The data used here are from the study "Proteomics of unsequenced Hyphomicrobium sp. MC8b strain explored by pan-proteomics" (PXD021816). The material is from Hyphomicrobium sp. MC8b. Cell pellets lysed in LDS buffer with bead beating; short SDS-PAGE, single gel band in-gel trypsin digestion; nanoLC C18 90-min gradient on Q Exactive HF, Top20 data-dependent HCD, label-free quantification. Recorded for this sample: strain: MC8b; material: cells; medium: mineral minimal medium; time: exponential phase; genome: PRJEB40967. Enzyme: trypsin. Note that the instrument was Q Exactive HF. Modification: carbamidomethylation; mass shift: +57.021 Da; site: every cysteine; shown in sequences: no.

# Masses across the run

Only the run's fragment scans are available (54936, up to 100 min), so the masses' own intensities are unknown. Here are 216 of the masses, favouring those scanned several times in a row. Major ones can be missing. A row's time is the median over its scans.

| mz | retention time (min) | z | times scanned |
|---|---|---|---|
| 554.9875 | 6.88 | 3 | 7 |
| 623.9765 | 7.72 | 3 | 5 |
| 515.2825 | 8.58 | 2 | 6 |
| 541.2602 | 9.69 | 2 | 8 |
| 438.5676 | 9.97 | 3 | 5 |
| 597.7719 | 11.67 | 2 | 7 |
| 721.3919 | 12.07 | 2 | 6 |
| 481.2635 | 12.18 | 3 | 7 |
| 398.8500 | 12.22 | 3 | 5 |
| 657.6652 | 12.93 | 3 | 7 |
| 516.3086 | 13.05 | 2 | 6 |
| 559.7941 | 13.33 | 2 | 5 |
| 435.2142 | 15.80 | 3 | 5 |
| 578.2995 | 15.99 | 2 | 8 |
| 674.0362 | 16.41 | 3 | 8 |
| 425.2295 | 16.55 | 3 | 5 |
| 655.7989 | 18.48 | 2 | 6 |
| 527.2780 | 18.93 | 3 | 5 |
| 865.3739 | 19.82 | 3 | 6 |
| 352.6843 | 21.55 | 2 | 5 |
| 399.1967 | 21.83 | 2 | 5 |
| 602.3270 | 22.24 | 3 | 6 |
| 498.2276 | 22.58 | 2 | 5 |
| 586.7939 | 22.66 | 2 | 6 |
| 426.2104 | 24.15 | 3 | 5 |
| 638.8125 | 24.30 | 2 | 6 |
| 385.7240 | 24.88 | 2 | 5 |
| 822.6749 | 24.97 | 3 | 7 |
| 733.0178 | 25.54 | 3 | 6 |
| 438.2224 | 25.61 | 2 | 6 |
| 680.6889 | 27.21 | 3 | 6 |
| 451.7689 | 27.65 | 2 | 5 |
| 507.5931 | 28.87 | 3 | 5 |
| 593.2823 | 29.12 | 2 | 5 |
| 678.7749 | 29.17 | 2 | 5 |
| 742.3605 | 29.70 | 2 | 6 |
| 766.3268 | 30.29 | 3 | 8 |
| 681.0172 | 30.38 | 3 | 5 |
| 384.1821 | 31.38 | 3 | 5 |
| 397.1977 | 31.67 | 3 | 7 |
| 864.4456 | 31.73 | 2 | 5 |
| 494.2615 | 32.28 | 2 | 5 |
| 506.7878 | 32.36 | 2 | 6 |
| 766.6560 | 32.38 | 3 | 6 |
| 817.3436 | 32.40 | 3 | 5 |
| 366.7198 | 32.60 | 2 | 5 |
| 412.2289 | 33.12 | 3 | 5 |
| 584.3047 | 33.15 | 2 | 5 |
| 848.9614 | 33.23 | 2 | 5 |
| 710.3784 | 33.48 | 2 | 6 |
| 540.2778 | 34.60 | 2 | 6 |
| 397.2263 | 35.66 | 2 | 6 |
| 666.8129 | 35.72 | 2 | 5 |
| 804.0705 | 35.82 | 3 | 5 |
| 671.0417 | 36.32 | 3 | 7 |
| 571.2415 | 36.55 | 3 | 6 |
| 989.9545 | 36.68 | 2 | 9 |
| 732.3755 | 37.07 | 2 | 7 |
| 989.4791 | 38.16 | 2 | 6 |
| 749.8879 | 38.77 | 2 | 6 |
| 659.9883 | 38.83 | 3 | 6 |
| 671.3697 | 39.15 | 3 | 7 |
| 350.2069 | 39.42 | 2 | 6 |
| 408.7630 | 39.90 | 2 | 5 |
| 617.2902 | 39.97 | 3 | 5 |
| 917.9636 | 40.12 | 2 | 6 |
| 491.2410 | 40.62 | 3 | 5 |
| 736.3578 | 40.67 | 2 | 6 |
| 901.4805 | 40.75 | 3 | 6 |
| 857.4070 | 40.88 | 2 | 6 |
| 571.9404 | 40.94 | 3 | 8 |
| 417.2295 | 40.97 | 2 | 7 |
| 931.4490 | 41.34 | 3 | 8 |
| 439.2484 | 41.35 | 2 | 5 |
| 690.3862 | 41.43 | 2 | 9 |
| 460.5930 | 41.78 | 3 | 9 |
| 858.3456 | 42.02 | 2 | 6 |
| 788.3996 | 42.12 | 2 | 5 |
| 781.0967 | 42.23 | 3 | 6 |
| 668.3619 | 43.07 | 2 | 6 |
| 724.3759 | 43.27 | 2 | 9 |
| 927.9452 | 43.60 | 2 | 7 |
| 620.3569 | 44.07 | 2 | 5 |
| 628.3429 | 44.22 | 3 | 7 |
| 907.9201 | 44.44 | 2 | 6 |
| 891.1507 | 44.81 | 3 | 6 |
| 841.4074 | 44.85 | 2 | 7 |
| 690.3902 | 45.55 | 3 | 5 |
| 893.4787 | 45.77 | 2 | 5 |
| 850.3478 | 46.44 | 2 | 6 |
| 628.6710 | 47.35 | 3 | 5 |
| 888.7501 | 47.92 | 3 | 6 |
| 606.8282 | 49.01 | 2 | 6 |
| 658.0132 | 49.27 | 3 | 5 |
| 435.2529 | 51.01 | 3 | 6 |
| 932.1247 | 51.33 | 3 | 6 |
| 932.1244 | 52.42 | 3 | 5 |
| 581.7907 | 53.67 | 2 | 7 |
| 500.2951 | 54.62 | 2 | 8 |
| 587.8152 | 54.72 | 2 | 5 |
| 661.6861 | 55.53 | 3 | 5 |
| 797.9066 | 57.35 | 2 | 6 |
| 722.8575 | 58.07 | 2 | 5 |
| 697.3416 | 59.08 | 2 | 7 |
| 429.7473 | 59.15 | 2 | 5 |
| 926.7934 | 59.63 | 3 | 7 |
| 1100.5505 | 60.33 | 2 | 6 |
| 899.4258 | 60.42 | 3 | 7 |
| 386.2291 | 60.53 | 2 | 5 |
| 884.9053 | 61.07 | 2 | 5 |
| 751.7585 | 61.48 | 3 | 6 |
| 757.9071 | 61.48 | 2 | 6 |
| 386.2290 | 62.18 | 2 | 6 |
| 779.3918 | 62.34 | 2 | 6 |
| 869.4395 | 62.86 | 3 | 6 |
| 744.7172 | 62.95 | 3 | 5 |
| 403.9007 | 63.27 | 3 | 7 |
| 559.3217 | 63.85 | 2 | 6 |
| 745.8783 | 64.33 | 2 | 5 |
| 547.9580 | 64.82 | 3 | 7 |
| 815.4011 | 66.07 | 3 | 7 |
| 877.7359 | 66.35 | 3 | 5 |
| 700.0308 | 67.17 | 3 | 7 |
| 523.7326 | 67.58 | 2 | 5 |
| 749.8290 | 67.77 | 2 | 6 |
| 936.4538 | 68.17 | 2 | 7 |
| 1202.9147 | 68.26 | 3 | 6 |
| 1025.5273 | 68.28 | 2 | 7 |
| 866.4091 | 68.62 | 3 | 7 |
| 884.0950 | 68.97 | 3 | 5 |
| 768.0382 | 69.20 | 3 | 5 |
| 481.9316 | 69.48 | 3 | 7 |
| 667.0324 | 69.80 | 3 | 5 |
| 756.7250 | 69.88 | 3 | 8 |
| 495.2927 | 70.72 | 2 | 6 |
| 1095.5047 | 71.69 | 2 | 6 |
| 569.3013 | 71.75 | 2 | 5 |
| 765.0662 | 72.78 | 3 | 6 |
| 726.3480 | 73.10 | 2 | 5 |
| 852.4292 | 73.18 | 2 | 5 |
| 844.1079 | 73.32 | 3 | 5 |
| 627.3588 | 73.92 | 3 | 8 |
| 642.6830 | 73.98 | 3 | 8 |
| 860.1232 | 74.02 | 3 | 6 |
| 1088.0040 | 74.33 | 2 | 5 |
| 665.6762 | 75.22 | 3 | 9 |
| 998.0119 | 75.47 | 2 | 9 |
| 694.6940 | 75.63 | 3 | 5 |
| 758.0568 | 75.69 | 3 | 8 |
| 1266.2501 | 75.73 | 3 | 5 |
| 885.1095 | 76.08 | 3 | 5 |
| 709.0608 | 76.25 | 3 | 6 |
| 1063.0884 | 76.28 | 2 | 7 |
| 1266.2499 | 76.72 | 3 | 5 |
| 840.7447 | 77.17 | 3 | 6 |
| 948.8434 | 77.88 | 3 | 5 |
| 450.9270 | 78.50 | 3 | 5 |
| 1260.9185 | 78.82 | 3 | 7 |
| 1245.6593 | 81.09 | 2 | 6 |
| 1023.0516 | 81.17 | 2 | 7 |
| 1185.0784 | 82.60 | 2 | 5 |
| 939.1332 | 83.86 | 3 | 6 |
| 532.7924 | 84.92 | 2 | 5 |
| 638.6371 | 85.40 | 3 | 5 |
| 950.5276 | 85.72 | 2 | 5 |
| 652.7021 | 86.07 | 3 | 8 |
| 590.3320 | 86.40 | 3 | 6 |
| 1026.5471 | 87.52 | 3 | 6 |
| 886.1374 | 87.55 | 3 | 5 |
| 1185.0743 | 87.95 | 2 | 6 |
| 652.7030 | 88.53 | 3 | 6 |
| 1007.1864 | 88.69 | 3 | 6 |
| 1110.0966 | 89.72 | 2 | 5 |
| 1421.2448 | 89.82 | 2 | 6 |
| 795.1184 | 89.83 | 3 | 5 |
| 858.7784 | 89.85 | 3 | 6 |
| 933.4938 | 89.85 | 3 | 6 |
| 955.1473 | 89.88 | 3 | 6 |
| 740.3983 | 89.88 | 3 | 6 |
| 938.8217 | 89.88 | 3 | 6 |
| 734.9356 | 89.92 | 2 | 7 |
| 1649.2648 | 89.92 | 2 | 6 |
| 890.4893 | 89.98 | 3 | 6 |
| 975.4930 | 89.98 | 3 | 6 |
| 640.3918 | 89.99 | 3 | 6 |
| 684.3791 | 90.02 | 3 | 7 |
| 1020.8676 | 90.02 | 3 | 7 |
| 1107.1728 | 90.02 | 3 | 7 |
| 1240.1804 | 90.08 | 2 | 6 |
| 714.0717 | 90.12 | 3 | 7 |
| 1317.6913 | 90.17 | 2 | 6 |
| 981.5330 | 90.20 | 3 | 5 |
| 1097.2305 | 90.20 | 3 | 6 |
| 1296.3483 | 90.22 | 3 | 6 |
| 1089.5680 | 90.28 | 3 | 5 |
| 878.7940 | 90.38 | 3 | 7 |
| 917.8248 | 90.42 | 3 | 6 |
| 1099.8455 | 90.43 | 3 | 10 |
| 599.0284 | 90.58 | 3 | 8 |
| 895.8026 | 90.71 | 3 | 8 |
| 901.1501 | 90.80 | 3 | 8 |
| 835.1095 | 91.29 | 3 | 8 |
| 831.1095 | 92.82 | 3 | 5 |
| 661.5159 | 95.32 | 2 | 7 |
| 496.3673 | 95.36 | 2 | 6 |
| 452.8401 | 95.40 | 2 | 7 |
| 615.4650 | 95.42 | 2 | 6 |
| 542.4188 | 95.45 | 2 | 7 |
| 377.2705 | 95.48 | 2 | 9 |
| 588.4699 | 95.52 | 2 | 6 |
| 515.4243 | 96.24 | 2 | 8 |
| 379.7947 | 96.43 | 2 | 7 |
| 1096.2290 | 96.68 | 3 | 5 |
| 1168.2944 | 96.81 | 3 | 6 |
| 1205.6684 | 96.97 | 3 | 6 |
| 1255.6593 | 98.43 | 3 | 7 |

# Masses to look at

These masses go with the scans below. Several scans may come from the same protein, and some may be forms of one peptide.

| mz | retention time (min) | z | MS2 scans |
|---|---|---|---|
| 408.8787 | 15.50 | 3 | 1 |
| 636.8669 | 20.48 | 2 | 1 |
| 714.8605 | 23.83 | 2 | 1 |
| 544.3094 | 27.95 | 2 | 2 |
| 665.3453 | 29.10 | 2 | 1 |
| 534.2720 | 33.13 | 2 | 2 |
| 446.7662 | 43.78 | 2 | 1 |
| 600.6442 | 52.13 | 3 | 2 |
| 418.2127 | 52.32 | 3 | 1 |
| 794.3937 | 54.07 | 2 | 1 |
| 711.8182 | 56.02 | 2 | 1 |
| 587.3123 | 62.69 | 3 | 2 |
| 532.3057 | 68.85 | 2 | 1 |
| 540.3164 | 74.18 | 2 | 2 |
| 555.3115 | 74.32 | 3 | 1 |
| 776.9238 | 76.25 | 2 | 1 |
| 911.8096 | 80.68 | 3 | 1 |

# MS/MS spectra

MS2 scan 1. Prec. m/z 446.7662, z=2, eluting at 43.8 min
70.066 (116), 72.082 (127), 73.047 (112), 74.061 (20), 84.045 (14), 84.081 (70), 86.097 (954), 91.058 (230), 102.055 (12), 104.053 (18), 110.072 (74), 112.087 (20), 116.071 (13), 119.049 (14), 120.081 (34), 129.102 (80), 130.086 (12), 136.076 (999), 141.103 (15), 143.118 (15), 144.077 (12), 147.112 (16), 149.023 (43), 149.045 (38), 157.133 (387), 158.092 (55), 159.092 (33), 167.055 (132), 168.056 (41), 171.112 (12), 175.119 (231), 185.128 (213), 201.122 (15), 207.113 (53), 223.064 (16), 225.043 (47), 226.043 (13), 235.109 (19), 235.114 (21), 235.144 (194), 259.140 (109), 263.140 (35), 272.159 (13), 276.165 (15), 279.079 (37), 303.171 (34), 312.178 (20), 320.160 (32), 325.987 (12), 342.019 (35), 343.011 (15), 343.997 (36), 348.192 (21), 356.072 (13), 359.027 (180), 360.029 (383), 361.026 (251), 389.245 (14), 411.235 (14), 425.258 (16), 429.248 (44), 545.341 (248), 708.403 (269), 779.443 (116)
Peaks accounted for:
175.119 → y1 +R
276.165 → y2 +T
389.245 → y3 +I
545.341 → y5 +VG
708.403 → y6 +Y
779.443 → y7 +A
185.128 → b2 +LA
348.192 → b3 +Y
158.092 → y1-NH3
259.140 → y2-NH3
429.248 → b4-H2O
157.133 → a2
143.118 → GI-CO internal
171.112 → GI internal
207.113 → AY-CO internal
235.109 → AY internal
235.144 → YV-CO internal
263.140 → YV internal
272.159 → GIT internal
320.160 → YVG internal
72.082 → imm(V)
74.061 → imm(T)
86.097 → imm(L/I)
112.087 → imm(R-NH3)
136.076 → imm(Y)
First choice: LAYVGITR, tentative, 50% or LAYVGLTR, tentative, 50%
The I/L forms fit the peaks equally well.
Source protein: DNA 3'-5' helicase (SAMN04488557_0245, A0A1I7MU47, Hyphomicrobium facile)

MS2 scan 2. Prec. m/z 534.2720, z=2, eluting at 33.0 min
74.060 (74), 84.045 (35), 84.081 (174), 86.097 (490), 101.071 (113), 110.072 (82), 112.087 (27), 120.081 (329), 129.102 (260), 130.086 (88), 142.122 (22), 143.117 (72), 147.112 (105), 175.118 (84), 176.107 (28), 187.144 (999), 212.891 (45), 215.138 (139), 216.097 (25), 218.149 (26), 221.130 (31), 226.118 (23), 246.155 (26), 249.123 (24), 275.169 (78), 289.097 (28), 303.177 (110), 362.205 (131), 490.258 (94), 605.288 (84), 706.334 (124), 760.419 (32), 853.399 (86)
Peaks accounted for:
147.112 → y1 +K
490.258 → y6
605.288 → y7 +D
853.399 → y9 +FT
215.138 → b2 +TL
362.205 → b3 +F
706.334 → b7
129.102 → y1-H2O
130.086 → y1-NH3
74.060 → a1
187.144 → a2
216.097 → AGS internal
249.123 → FT internal
84.081 → imm(K-NH3)
86.097 → imm(L/I)
120.081 → imm(F)
First choice: TLFTDGAAGSK, confident, 99%
Source protein: DNA 3'-5' helicase (SAMN04488557_0245, A0A1I7MU47, Hyphomicrobium facile)

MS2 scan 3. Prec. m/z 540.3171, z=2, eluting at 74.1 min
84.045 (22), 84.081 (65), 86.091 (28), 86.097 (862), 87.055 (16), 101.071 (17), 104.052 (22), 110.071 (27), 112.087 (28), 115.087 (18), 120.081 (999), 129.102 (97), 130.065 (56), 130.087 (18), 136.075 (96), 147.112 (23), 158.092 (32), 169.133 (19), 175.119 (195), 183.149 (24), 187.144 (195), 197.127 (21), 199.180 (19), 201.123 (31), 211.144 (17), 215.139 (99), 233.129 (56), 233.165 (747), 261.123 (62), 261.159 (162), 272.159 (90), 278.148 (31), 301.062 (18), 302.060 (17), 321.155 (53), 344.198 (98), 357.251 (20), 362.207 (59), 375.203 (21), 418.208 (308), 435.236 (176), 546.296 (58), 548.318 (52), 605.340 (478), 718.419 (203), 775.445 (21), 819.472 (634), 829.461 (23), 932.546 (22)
Peaks accounted for:
175.119 → y1 +R
435.236 → y3 +PY
548.318 → y4 +L
605.340 → y5 +G
718.419 → y6 +L
819.472 → y7 +T
261.159 → b2 +FI
362.207 → b3 +T
158.092 → y1-NH3
321.155 → y2-NH3
418.208 → y3-NH3
344.198 → b3-H2O
233.165 → a2
183.149 → LP-CO internal
187.144 → IT-CO internal
197.127 → IT-H2O internal
211.144 → LP internal
215.139 → IT internal
233.129 → PY-CO internal
261.123 → PY internal
272.159 → TLG internal
86.097 → imm(L/I)
112.087 → imm(R-NH3)
120.081 → imm(F)
136.075 → imm(Y)
First choice: FITLGLPYR, confident, 99%
Source protein: DNA 3'-5' helicase (SAMN04488557_0245, A0A1I7MU47, Hyphomicrobium facile)

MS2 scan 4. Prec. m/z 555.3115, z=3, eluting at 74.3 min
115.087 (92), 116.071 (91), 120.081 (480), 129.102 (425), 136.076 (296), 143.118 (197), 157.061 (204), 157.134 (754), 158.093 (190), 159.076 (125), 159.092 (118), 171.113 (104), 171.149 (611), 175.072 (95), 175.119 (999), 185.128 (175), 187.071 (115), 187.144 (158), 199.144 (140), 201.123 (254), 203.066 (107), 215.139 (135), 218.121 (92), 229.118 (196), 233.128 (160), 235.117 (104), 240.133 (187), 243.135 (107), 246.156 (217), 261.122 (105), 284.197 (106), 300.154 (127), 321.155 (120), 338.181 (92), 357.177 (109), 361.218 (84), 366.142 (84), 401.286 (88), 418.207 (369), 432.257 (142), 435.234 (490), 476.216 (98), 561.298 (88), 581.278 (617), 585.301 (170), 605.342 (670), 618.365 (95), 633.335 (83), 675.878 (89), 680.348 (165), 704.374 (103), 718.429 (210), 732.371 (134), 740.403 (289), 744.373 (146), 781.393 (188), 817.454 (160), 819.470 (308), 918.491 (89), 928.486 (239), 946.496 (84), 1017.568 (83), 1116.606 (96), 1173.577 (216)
Against scan 3, this peptide measures about 584.29 Da heavier. The peaks in common include that scan's y1, y3, y5, y6 and y7. Shifted by that mass: scan 3's b3 to 946.496 (b8 here).
Peaks accounted for:
175.119 → y1 +R
338.181 → y2 +Y
435.234 → y3 +P
218.121 → y3++
605.342 → y5 +GL
718.429 → y6 +L
819.470 → y7 +T
618.365 → y10++ +RFI
675.878 → y11++ +D
740.403 → y12++ +E
185.128 → b2 +AI
585.301 → b5 +EDR
732.371 → b6 +F
946.496 → b8 +IT
1116.606 → b10 +LG
158.093 → y1-NH3
321.155 → y2-NH3
418.207 → y3-NH3
928.486 → b8-H2O
157.134 → a2
704.374 → a6
143.118 → LG-CO internal
171.113 → LG internal
187.144 → IT-CO internal
215.139 → IT internal
233.128 → PY-CO internal
243.135 → IE internal
261.122 → PY internal
284.197 → LGL internal
120.081 → imm(F)
136.076 → imm(Y)
First choice: AIEDRFITLGLPYR, confident, 99%
Source protein: DNA 3'-5' helicase (SAMN04488557_0245, A0A1I7MU47, Hyphomicrobium facile)

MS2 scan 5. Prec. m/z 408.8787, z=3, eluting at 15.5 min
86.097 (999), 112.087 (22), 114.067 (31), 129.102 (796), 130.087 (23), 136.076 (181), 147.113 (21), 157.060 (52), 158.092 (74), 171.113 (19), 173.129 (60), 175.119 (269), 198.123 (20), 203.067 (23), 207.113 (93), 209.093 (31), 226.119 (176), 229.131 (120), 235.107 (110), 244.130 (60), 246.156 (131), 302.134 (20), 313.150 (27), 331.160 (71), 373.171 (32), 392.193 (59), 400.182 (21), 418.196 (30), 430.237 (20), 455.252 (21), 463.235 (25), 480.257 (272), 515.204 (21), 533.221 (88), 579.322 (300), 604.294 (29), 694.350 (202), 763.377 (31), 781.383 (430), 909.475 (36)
Peaks accounted for:
175.119 → y1 +R
246.156 → y2 +A
480.257 → y4 +AY
579.322 → y5 +V
694.350 → y6 +D
781.383 → y7 +S
909.475 → y8 +K
158.092 → y1-NH3
229.131 → y2-NH3
392.193 → y3-NH3
463.235 → y4-NH3
763.377 → y7-H2O
173.129 → a2
171.113 → VA internal
203.067 → SD internal
207.113 → AY-CO internal
235.107 → AY internal
244.130 → DK internal
302.134 → SDV internal
313.150 → SDK-H2O internal
331.160 → SDK internal
373.171 → SDVA internal
418.196 → SDKS internal
86.097 → imm(L/I)
112.087 → imm(R-NH3)
136.076 → imm(Y)
First choice: ISDKSDVAYAR, confident, 99%
Source protein: DNA topoisomerase 4 subunit B (parE, A0A1I7N0Q0, Hyphomicrobium facile)

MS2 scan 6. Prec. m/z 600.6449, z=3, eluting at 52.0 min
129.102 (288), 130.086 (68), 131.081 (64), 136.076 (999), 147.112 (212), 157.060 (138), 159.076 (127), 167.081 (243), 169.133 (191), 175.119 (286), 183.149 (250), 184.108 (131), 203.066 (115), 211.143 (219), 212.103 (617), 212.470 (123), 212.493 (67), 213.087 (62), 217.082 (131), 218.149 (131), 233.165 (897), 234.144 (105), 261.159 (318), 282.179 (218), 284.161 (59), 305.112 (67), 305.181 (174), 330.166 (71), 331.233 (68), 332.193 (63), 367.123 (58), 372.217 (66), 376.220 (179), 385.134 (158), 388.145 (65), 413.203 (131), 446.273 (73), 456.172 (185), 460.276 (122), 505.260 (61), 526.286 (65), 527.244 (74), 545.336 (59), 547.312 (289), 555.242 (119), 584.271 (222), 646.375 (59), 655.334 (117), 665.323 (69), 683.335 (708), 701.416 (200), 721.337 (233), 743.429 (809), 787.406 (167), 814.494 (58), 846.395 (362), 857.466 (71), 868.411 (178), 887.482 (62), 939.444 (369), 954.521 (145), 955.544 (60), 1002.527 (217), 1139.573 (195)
Peaks accounted for: none made
First choice: none found

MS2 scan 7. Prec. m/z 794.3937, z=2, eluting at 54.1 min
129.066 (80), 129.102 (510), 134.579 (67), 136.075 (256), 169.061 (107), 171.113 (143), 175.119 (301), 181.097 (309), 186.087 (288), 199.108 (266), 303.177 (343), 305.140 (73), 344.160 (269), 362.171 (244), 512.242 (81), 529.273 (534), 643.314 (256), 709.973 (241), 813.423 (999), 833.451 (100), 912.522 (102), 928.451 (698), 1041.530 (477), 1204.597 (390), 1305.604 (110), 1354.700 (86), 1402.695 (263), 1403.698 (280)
Peaks accounted for:
175.119 → y1 +R
303.177 → y2 +Q
529.273 → y4 +PE
643.314 → y5 +N
813.423 → y7 +GL
928.451 → y8 +D
1041.530 → y9 +L
1204.597 → y10 +Y
1402.695 → y12 +PT
186.087 → b2 +GQ
512.242 → y4-NH3
169.061 → b2-NH3
171.113 → GL internal
181.097 → PT-H2O internal
199.108 → PT internal
344.160 → PTY-H2O internal
362.171 → PTY internal
136.075 → imm(Y)
1403.698 → y12 isotope
First choice: GQPTYLDGLNPEQR, confident, 99%
Source protein: DNA 3'-5' helicase (SAMN04488557_0245, A0A1I7MU47, Hyphomicrobium facile)

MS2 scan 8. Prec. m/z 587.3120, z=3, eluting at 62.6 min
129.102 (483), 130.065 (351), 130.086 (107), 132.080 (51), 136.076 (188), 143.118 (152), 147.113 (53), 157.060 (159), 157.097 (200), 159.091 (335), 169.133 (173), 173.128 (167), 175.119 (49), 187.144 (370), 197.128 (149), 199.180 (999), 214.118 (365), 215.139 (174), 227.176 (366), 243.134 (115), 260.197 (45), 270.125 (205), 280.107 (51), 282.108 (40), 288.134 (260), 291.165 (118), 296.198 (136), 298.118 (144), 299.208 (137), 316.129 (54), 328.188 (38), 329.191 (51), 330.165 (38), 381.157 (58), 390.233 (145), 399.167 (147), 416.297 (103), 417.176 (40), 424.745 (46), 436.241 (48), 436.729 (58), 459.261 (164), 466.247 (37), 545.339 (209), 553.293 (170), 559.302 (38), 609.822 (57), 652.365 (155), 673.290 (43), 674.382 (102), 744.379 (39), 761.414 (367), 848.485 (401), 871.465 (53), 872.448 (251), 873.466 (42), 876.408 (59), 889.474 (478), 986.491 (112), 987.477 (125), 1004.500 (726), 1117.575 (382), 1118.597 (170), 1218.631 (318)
Peaks accounted for:
147.113 → y1 +K
260.197 → y2 +L
416.297 → y3 +R
545.339 → y4 +E
674.382 → y5 +E
761.414 → y6 +S
889.474 → y7 +Q
1004.500 → y8 +D
1117.575 → y9 +I
559.302 → y9++
1218.631 → y10 +T
609.822 → y10++
227.176 → b2 +LL
129.102 → y1-H2O
130.086 → y1-NH3
872.448 → y7-NH3
436.729 → y7-NH3++
986.491 → y8-H2O
987.477 → y8-NH3
199.180 → a2
187.144 → TI-CO internal
197.128 → TI-H2O internal
215.139 → TI internal
243.134 → LE internal
270.125 → WT-H2O internal
288.134 → WT internal
298.118 → EW-H2O internal
316.129 → EW internal
330.165 → TID internal
399.167 → EWT-H2O internal
417.176 → EWT internal
159.091 → imm(W)
First choice: LLEWTIDQSEERLK, confident, 99%
Source protein: DNA topoisomerase 4 subunit B (parE, A0A1I7N0Q0, Hyphomicrobium facile)
Probable second peptide in the scan: GVGLPVVYVGSK (2+, m/z 587.85): b2 157.097, b3 214.118, y3 291.165, y4 390.233, y6 652.365, y8 848.485

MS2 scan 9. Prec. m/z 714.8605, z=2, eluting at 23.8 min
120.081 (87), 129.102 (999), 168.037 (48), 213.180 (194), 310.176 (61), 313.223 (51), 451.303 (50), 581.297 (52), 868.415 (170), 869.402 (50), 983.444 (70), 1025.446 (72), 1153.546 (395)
Peaks accounted for:
310.176 → y2 +YK
868.415 → y7
983.444 → y8 +D
1153.546 → y10 +GL
129.102 → y1-H2O
120.081 → imm(F)
First choice: FKGLDATDRDYK, fairly confident, 90%

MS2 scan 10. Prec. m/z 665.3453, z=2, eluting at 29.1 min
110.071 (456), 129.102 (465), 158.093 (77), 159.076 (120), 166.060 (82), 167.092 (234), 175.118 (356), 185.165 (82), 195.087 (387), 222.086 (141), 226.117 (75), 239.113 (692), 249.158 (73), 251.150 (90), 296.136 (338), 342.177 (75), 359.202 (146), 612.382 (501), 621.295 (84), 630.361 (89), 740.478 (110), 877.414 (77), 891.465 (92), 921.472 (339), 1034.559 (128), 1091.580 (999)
Peaks accounted for:
175.118 → y1 +R
359.202 → y3 +PS
630.361 → y6 +SAL
921.472 → y8 +YQ
1034.559 → y9 +L
1091.580 → y10 +G
239.113 → b2 +TH
296.136 → b3 +G
158.093 → y1-NH3
342.177 → y3-NH3
159.076 → SA internal
167.092 → HG-CO internal
195.087 → HG internal
110.071 → imm(H)
First choice: THGLYQSALPSR, fairly confident, 90%
Source protein: DNA 3'-5' helicase (SAMN04488557_0245, A0A1I7MU47, Hyphomicrobium facile)

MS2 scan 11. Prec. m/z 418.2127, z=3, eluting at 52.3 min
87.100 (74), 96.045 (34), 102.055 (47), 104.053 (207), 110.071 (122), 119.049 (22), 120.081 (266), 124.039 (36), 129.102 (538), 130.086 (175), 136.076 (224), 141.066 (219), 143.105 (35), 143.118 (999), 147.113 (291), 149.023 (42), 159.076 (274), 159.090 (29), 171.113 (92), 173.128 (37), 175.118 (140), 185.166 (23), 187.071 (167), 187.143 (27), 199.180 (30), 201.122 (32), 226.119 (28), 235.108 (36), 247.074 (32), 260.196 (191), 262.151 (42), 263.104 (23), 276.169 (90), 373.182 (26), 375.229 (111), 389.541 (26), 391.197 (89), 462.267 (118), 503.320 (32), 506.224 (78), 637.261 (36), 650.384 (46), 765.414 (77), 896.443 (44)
Peaks accounted for:
147.113 → y1 +K
260.196 → y2 +L
375.229 → y3 +D
503.320 → y4 +K
650.384 → y5 +F
765.414 → y6 +D
896.443 → y7 +M
171.113 → b2 +GL
129.102 → y1-H2O
130.086 → y1-NH3
143.118 → a2
159.076 → GE-CO internal
187.071 → GE internal
235.108 → DF-CO internal
247.074 → MD internal
263.104 → DF internal
276.169 → FK internal
391.197 → DFK internal
506.224 → DFKD internal
102.055 → imm(E)
104.053 → imm(M)
120.081 → imm(F)
First choice: GLGEMDFKDLK, confident, 99%
Source protein: DNA topoisomerase 4 subunit B (parE, A0A1I7N0Q0, Hyphomicrobium facile)

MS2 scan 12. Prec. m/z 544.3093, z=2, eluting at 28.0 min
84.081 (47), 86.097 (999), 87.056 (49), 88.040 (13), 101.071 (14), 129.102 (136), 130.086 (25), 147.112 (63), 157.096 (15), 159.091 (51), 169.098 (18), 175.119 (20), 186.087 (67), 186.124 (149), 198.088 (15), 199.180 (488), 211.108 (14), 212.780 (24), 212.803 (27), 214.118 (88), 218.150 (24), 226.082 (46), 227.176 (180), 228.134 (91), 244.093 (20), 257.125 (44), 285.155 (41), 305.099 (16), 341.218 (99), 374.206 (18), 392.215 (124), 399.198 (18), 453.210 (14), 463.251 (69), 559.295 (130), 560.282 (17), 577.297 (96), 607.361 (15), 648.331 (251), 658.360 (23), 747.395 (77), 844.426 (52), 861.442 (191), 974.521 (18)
Peaks accounted for:
147.112 → y1 +K
218.150 → y2 +A
392.215 → y4 +SS
463.251 → y5 +A
577.297 → y6 +N
648.331 → y7 +A
747.395 → y8 +V
374.206 → y8++
861.442 → y9 +N
974.521 → y10 +L
227.176 → b2 +IL
341.218 → b3 +N
129.102 → y1-H2O
130.086 → y1-NH3
607.361 → b6-H2O
199.180 → a2
186.087 → AN internal
186.124 → NV-CO internal
214.118 → NV internal
228.134 → LN internal
257.125 → ANA internal
285.155 → NVA internal
399.198 → NVAN internal
84.081 → imm(K-NH3)
86.097 → imm(L/I)
87.056 → imm(N)
First choice: ILNVANASSAK, confident, 99%
Source protein: DNA topoisomerase 4 subunit B (parE, A0A1I7N0Q0, Hyphomicrobium facile)

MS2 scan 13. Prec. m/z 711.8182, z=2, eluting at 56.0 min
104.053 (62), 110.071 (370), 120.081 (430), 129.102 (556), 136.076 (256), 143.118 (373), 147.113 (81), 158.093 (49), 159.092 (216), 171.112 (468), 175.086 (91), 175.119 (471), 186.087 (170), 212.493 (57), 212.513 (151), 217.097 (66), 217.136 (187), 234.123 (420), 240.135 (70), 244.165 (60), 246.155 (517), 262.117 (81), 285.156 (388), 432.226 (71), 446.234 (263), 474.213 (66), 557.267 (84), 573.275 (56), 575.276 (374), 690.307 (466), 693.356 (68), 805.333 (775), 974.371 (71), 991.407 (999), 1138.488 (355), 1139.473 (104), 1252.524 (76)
Peaks accounted for:
175.119 → y1 +R
246.155 → y2 +A
446.234 → y4 +AE
575.276 → y5 +E
690.307 → y6 +D
805.333 → y7 +D
991.407 → y8 +W
1138.488 → y9 +F
1252.524 → y10 +N
171.112 → b2 +VA
285.156 → b3 +N
432.226 → b4 +F
158.093 → y1-NH3
557.267 → y5-H2O
974.371 → y8-NH3
143.118 → a2
186.087 → AN internal
234.123 → NF-CO internal
262.117 → NF internal
120.081 → imm(F)
159.092 → imm(W)
First choice: VANFWDDEAEAR, confident, 99%
Source protein: DNA 3'-5' helicase (SAMN04488557_0245, A0A1I7MU47, Hyphomicrobium facile)

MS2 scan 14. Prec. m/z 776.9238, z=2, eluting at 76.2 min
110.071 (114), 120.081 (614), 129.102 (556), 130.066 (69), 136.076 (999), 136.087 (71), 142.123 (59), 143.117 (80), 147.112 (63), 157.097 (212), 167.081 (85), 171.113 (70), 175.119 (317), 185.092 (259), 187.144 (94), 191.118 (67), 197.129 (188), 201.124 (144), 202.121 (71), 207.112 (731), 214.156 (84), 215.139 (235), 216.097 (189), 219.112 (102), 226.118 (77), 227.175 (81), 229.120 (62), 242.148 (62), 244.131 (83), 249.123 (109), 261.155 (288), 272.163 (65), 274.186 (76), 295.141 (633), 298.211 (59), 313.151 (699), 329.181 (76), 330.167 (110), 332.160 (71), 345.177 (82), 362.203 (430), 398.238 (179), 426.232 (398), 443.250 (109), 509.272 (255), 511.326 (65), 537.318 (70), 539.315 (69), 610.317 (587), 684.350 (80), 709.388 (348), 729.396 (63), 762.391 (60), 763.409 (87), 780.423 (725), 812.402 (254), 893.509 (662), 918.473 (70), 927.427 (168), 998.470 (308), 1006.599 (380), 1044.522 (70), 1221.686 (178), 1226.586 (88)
Peaks accounted for:
147.112 → y1 +K
261.155 → y2 +N
362.203 → y3 +T
509.272 → y4 +F
610.317 → y5 +T
709.388 → y6 +V
780.423 → y7 +A
893.509 → y8 +L
1006.599 → y9 +I
1221.686 → y11 +SQ
332.160 → b3 +AYP
129.102 → y1-H2O
244.131 → y2-NH3
345.177 → y3-NH3
207.112 → a2
143.117 → AV-CO internal
157.097 → PS-CO internal
167.081 → PS-H2O internal
171.113 → AV internal
185.092 → PS internal
201.124 → VT internal
214.156 → QI-CO internal
216.097 → SQ internal
227.175 → IL internal
242.148 → QI internal
249.123 → TF internal
295.141 → PSQ-H2O internal
298.211 → ILA internal
313.151 → PSQ internal
329.181 → SQI internal
426.232 → PSQI internal
539.315 → PSQIL internal
120.081 → imm(F)
136.076 → imm(Y)
First choice: AYPSQILAVTFTNK, confident, 99%
Source protein: DNA 3'-5' helicase (SAMN04488557_0245, A0A1I7MU47, Hyphomicrobium facile)

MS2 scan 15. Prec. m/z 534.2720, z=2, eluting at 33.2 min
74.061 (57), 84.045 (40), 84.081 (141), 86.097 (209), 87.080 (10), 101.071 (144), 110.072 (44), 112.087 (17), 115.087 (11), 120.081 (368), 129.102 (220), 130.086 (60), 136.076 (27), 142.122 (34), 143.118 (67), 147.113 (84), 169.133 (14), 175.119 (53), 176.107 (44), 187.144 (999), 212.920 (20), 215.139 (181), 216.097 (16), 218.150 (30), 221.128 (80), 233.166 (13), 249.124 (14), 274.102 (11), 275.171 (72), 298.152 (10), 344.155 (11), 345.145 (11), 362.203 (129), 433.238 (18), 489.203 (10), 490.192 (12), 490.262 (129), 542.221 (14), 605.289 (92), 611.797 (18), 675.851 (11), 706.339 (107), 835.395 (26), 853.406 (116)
Same precursor as scan 2 and at about the same time. The peaks in common include that scan's b2, b3, b7, y1, y6, y7 and y9.
Peaks accounted for:
147.113 → y1 +K
433.238 → y5
490.262 → y6 +G
605.289 → y7 +D
853.406 → y9 +FT
215.139 → b2 +TL
362.203 → b3 +F
706.339 → b7
129.102 → y1-H2O
130.086 → y1-NH3
835.395 → y9-H2O
74.061 → a1
187.144 → a2
216.097 → AGS internal
221.128 → FT-CO internal
249.124 → FT internal
274.102 → TDG internal
84.081 → imm(K-NH3)
86.097 → imm(L/I)
120.081 → imm(F)
First choice: TLFTDGAAGSK, confident, 99%
Source protein: DNA 3'-5' helicase (SAMN04488557_0245, A0A1I7MU47, Hyphomicrobium facile)

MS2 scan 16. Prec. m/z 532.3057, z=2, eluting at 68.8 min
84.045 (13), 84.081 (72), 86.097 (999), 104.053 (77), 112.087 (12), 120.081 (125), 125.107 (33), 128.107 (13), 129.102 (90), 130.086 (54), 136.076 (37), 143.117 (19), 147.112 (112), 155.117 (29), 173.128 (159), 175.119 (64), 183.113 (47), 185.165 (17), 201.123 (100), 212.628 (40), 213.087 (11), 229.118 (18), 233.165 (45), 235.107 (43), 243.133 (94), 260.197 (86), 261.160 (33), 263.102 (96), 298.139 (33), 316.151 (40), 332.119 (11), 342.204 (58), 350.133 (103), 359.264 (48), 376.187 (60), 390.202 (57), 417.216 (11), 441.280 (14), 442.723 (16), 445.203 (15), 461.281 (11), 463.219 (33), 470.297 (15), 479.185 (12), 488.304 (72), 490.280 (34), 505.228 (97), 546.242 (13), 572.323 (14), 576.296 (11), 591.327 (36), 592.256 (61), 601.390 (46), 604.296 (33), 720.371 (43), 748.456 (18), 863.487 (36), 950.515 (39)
Peaks accounted for:
147.112 → y1 +K
260.197 → y2 +I
359.264 → y3 +V
488.304 → y4 +E
601.390 → y5 +I
748.456 → y6 +F
863.487 → y7 +D
950.515 → y8 +S
201.123 → b2 +LS
316.151 → b3 +D
463.219 → b4 +F
576.296 → b5 +I
129.102 → y1-H2O
130.086 → y1-NH3
470.297 → y4-H2O
183.113 → b2-H2O
298.139 → b3-H2O
445.203 → b4-H2O
173.128 → a2
229.118 → EV internal
233.165 → FI-CO internal
235.107 → DF-CO internal
243.133 → IE internal
261.160 → FI internal
263.102 → DF internal
350.133 → SDF internal
376.187 → DFI internal
390.202 → FIE internal
505.228 → DFIE internal
84.045 → imm(E-H2O)
84.081 → imm(K-NH3)
86.097 → imm(L/I)
120.081 → imm(F)
First choice: LSDFIEVIK, confident, 99%
Probable second peptide in the scan: NKVVMMAVETMIAR (3+, m/z 531.62): y1 175.119, b4 441.280, y4 490.280, b5 572.323, y5 591.327, y6 720.371

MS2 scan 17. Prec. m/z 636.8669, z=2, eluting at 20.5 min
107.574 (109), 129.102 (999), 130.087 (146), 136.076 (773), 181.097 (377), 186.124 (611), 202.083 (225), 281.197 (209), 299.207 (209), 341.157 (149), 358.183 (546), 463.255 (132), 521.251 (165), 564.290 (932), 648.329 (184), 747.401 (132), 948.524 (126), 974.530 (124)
Relative to scan 12, this peptide measures about 185.12 Da heavier. The peaks in common include scan 12's y5, y7, y8 and y10.
Peaks accounted for:
463.255 → y5
648.329 → y7 +AN
747.401 → y8 +V
974.530 → y10 +LN
186.124 → b2 +GK
299.207 → b3 +I
129.102 → y1-H2O
130.087 → y1-NH3
281.197 → b3-H2O
First choice: GKILNVANASSAK, fairly confident, 90%
Source protein: DNA topoisomerase 4 subunit B (parE, A0A1I7N0Q0, Hyphomicrobium facile)

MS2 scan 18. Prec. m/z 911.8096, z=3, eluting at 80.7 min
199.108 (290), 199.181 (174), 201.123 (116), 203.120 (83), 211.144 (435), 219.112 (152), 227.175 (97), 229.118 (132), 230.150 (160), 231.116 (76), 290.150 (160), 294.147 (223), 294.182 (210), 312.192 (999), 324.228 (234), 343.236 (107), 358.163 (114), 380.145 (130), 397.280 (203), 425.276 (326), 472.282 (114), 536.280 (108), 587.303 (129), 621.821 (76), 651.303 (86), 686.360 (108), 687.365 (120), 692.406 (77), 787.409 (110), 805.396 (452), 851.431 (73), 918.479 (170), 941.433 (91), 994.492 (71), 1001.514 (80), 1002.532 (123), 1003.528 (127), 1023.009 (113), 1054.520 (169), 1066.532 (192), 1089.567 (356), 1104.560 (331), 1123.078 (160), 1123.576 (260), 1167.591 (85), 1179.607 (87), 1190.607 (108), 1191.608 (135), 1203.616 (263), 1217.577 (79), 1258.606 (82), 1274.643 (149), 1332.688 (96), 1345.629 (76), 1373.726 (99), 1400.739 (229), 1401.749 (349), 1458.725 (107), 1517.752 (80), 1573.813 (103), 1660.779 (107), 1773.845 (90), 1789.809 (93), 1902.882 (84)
Peaks accounted for:
692.406 → y5
1089.567 → y9
1203.616 → y10 +N
1274.643 → y11 +A
1373.726 → y12 +V
687.365 → y12++
536.280 → y9-H2O++
First choice: Q(+0.98)EIKDAIAYLDVVANPANDLKFER, tentative, 45% or QEIKDAIAYLDVVANPANDLKFER with an M+1 precursor, doubtful, 15%
The extra dalton could be deamidation or an isotope peak.
Source protein: DNA 3'-5' helicase (SAMN04488557_0245, A0A1I7MU47, Hyphomicrobium facile), if the peptide is right

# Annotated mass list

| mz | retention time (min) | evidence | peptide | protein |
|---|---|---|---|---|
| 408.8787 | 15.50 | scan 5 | ISDKSDVAYAR | parE |
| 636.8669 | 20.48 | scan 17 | GKILNVANASSAK | parE |
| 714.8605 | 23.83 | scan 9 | FKGLDATDRDYK | - |
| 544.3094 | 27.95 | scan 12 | ILNVANASSAK | parE |
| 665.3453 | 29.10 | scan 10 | THGLYQSALPSR | DNA 3'-5' helicase (A0A1I7MU47) |
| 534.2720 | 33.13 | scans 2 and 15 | TLFTDGAAGSK | DNA 3'-5' helicase (A0A1I7MU47) |
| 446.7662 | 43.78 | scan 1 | LAYVGITR (I or L uncertain) | DNA 3'-5' helicase (A0A1I7MU47) |
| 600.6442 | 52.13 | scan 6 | unknown | - |
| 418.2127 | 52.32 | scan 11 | GLGEMDFKDLK | parE |
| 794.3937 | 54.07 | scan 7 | GQPTYLDGLNPEQR | DNA 3'-5' helicase (A0A1I7MU47) |
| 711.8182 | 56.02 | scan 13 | VANFWDDEAEAR | DNA 3'-5' helicase (A0A1I7MU47) |
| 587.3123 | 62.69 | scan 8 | LLEWTIDQSEERLK | parE |
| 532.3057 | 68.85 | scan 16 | LSDFIEVIK | - |
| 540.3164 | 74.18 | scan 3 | FITLGLPYR | DNA 3'-5' helicase (A0A1I7MU47) |
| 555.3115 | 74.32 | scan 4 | AIEDRFITLGLPYR | DNA 3'-5' helicase (A0A1I7MU47) |
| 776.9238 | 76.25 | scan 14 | AYPSQILAVTFTNK | DNA 3'-5' helicase (A0A1I7MU47) |
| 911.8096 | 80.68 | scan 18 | Q(+0.98)EIKDAIAYLDVVANPANDLKFER (only a guess) | DNA 3'-5' helicase (A0A1I7MU47), if the peptide is right |

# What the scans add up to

- Scans 1, 2, 3, 4, 7, 10, 13, 14 and 15: 8 peptides of DNA 3'-5' helicase (SAMN04488557_0245, A0A1I7MU47, Hyphomicrobium facile). These scans cover residues 52-65, 102-115, 360-370, 373-384, 415-428, 643-650 and 665-676 of its 815 residues. Scan 18 may belong here too.
- Scans 5, 8, 11, 12 and 17: 5 peptides of DNA topoisomerase 4 subunit B (parE, A0A1I7N0Q0, Hyphomicrobium facile). These scans cover residues 404-417, 480-492, 568-578 and 603-613 of its 668 residues.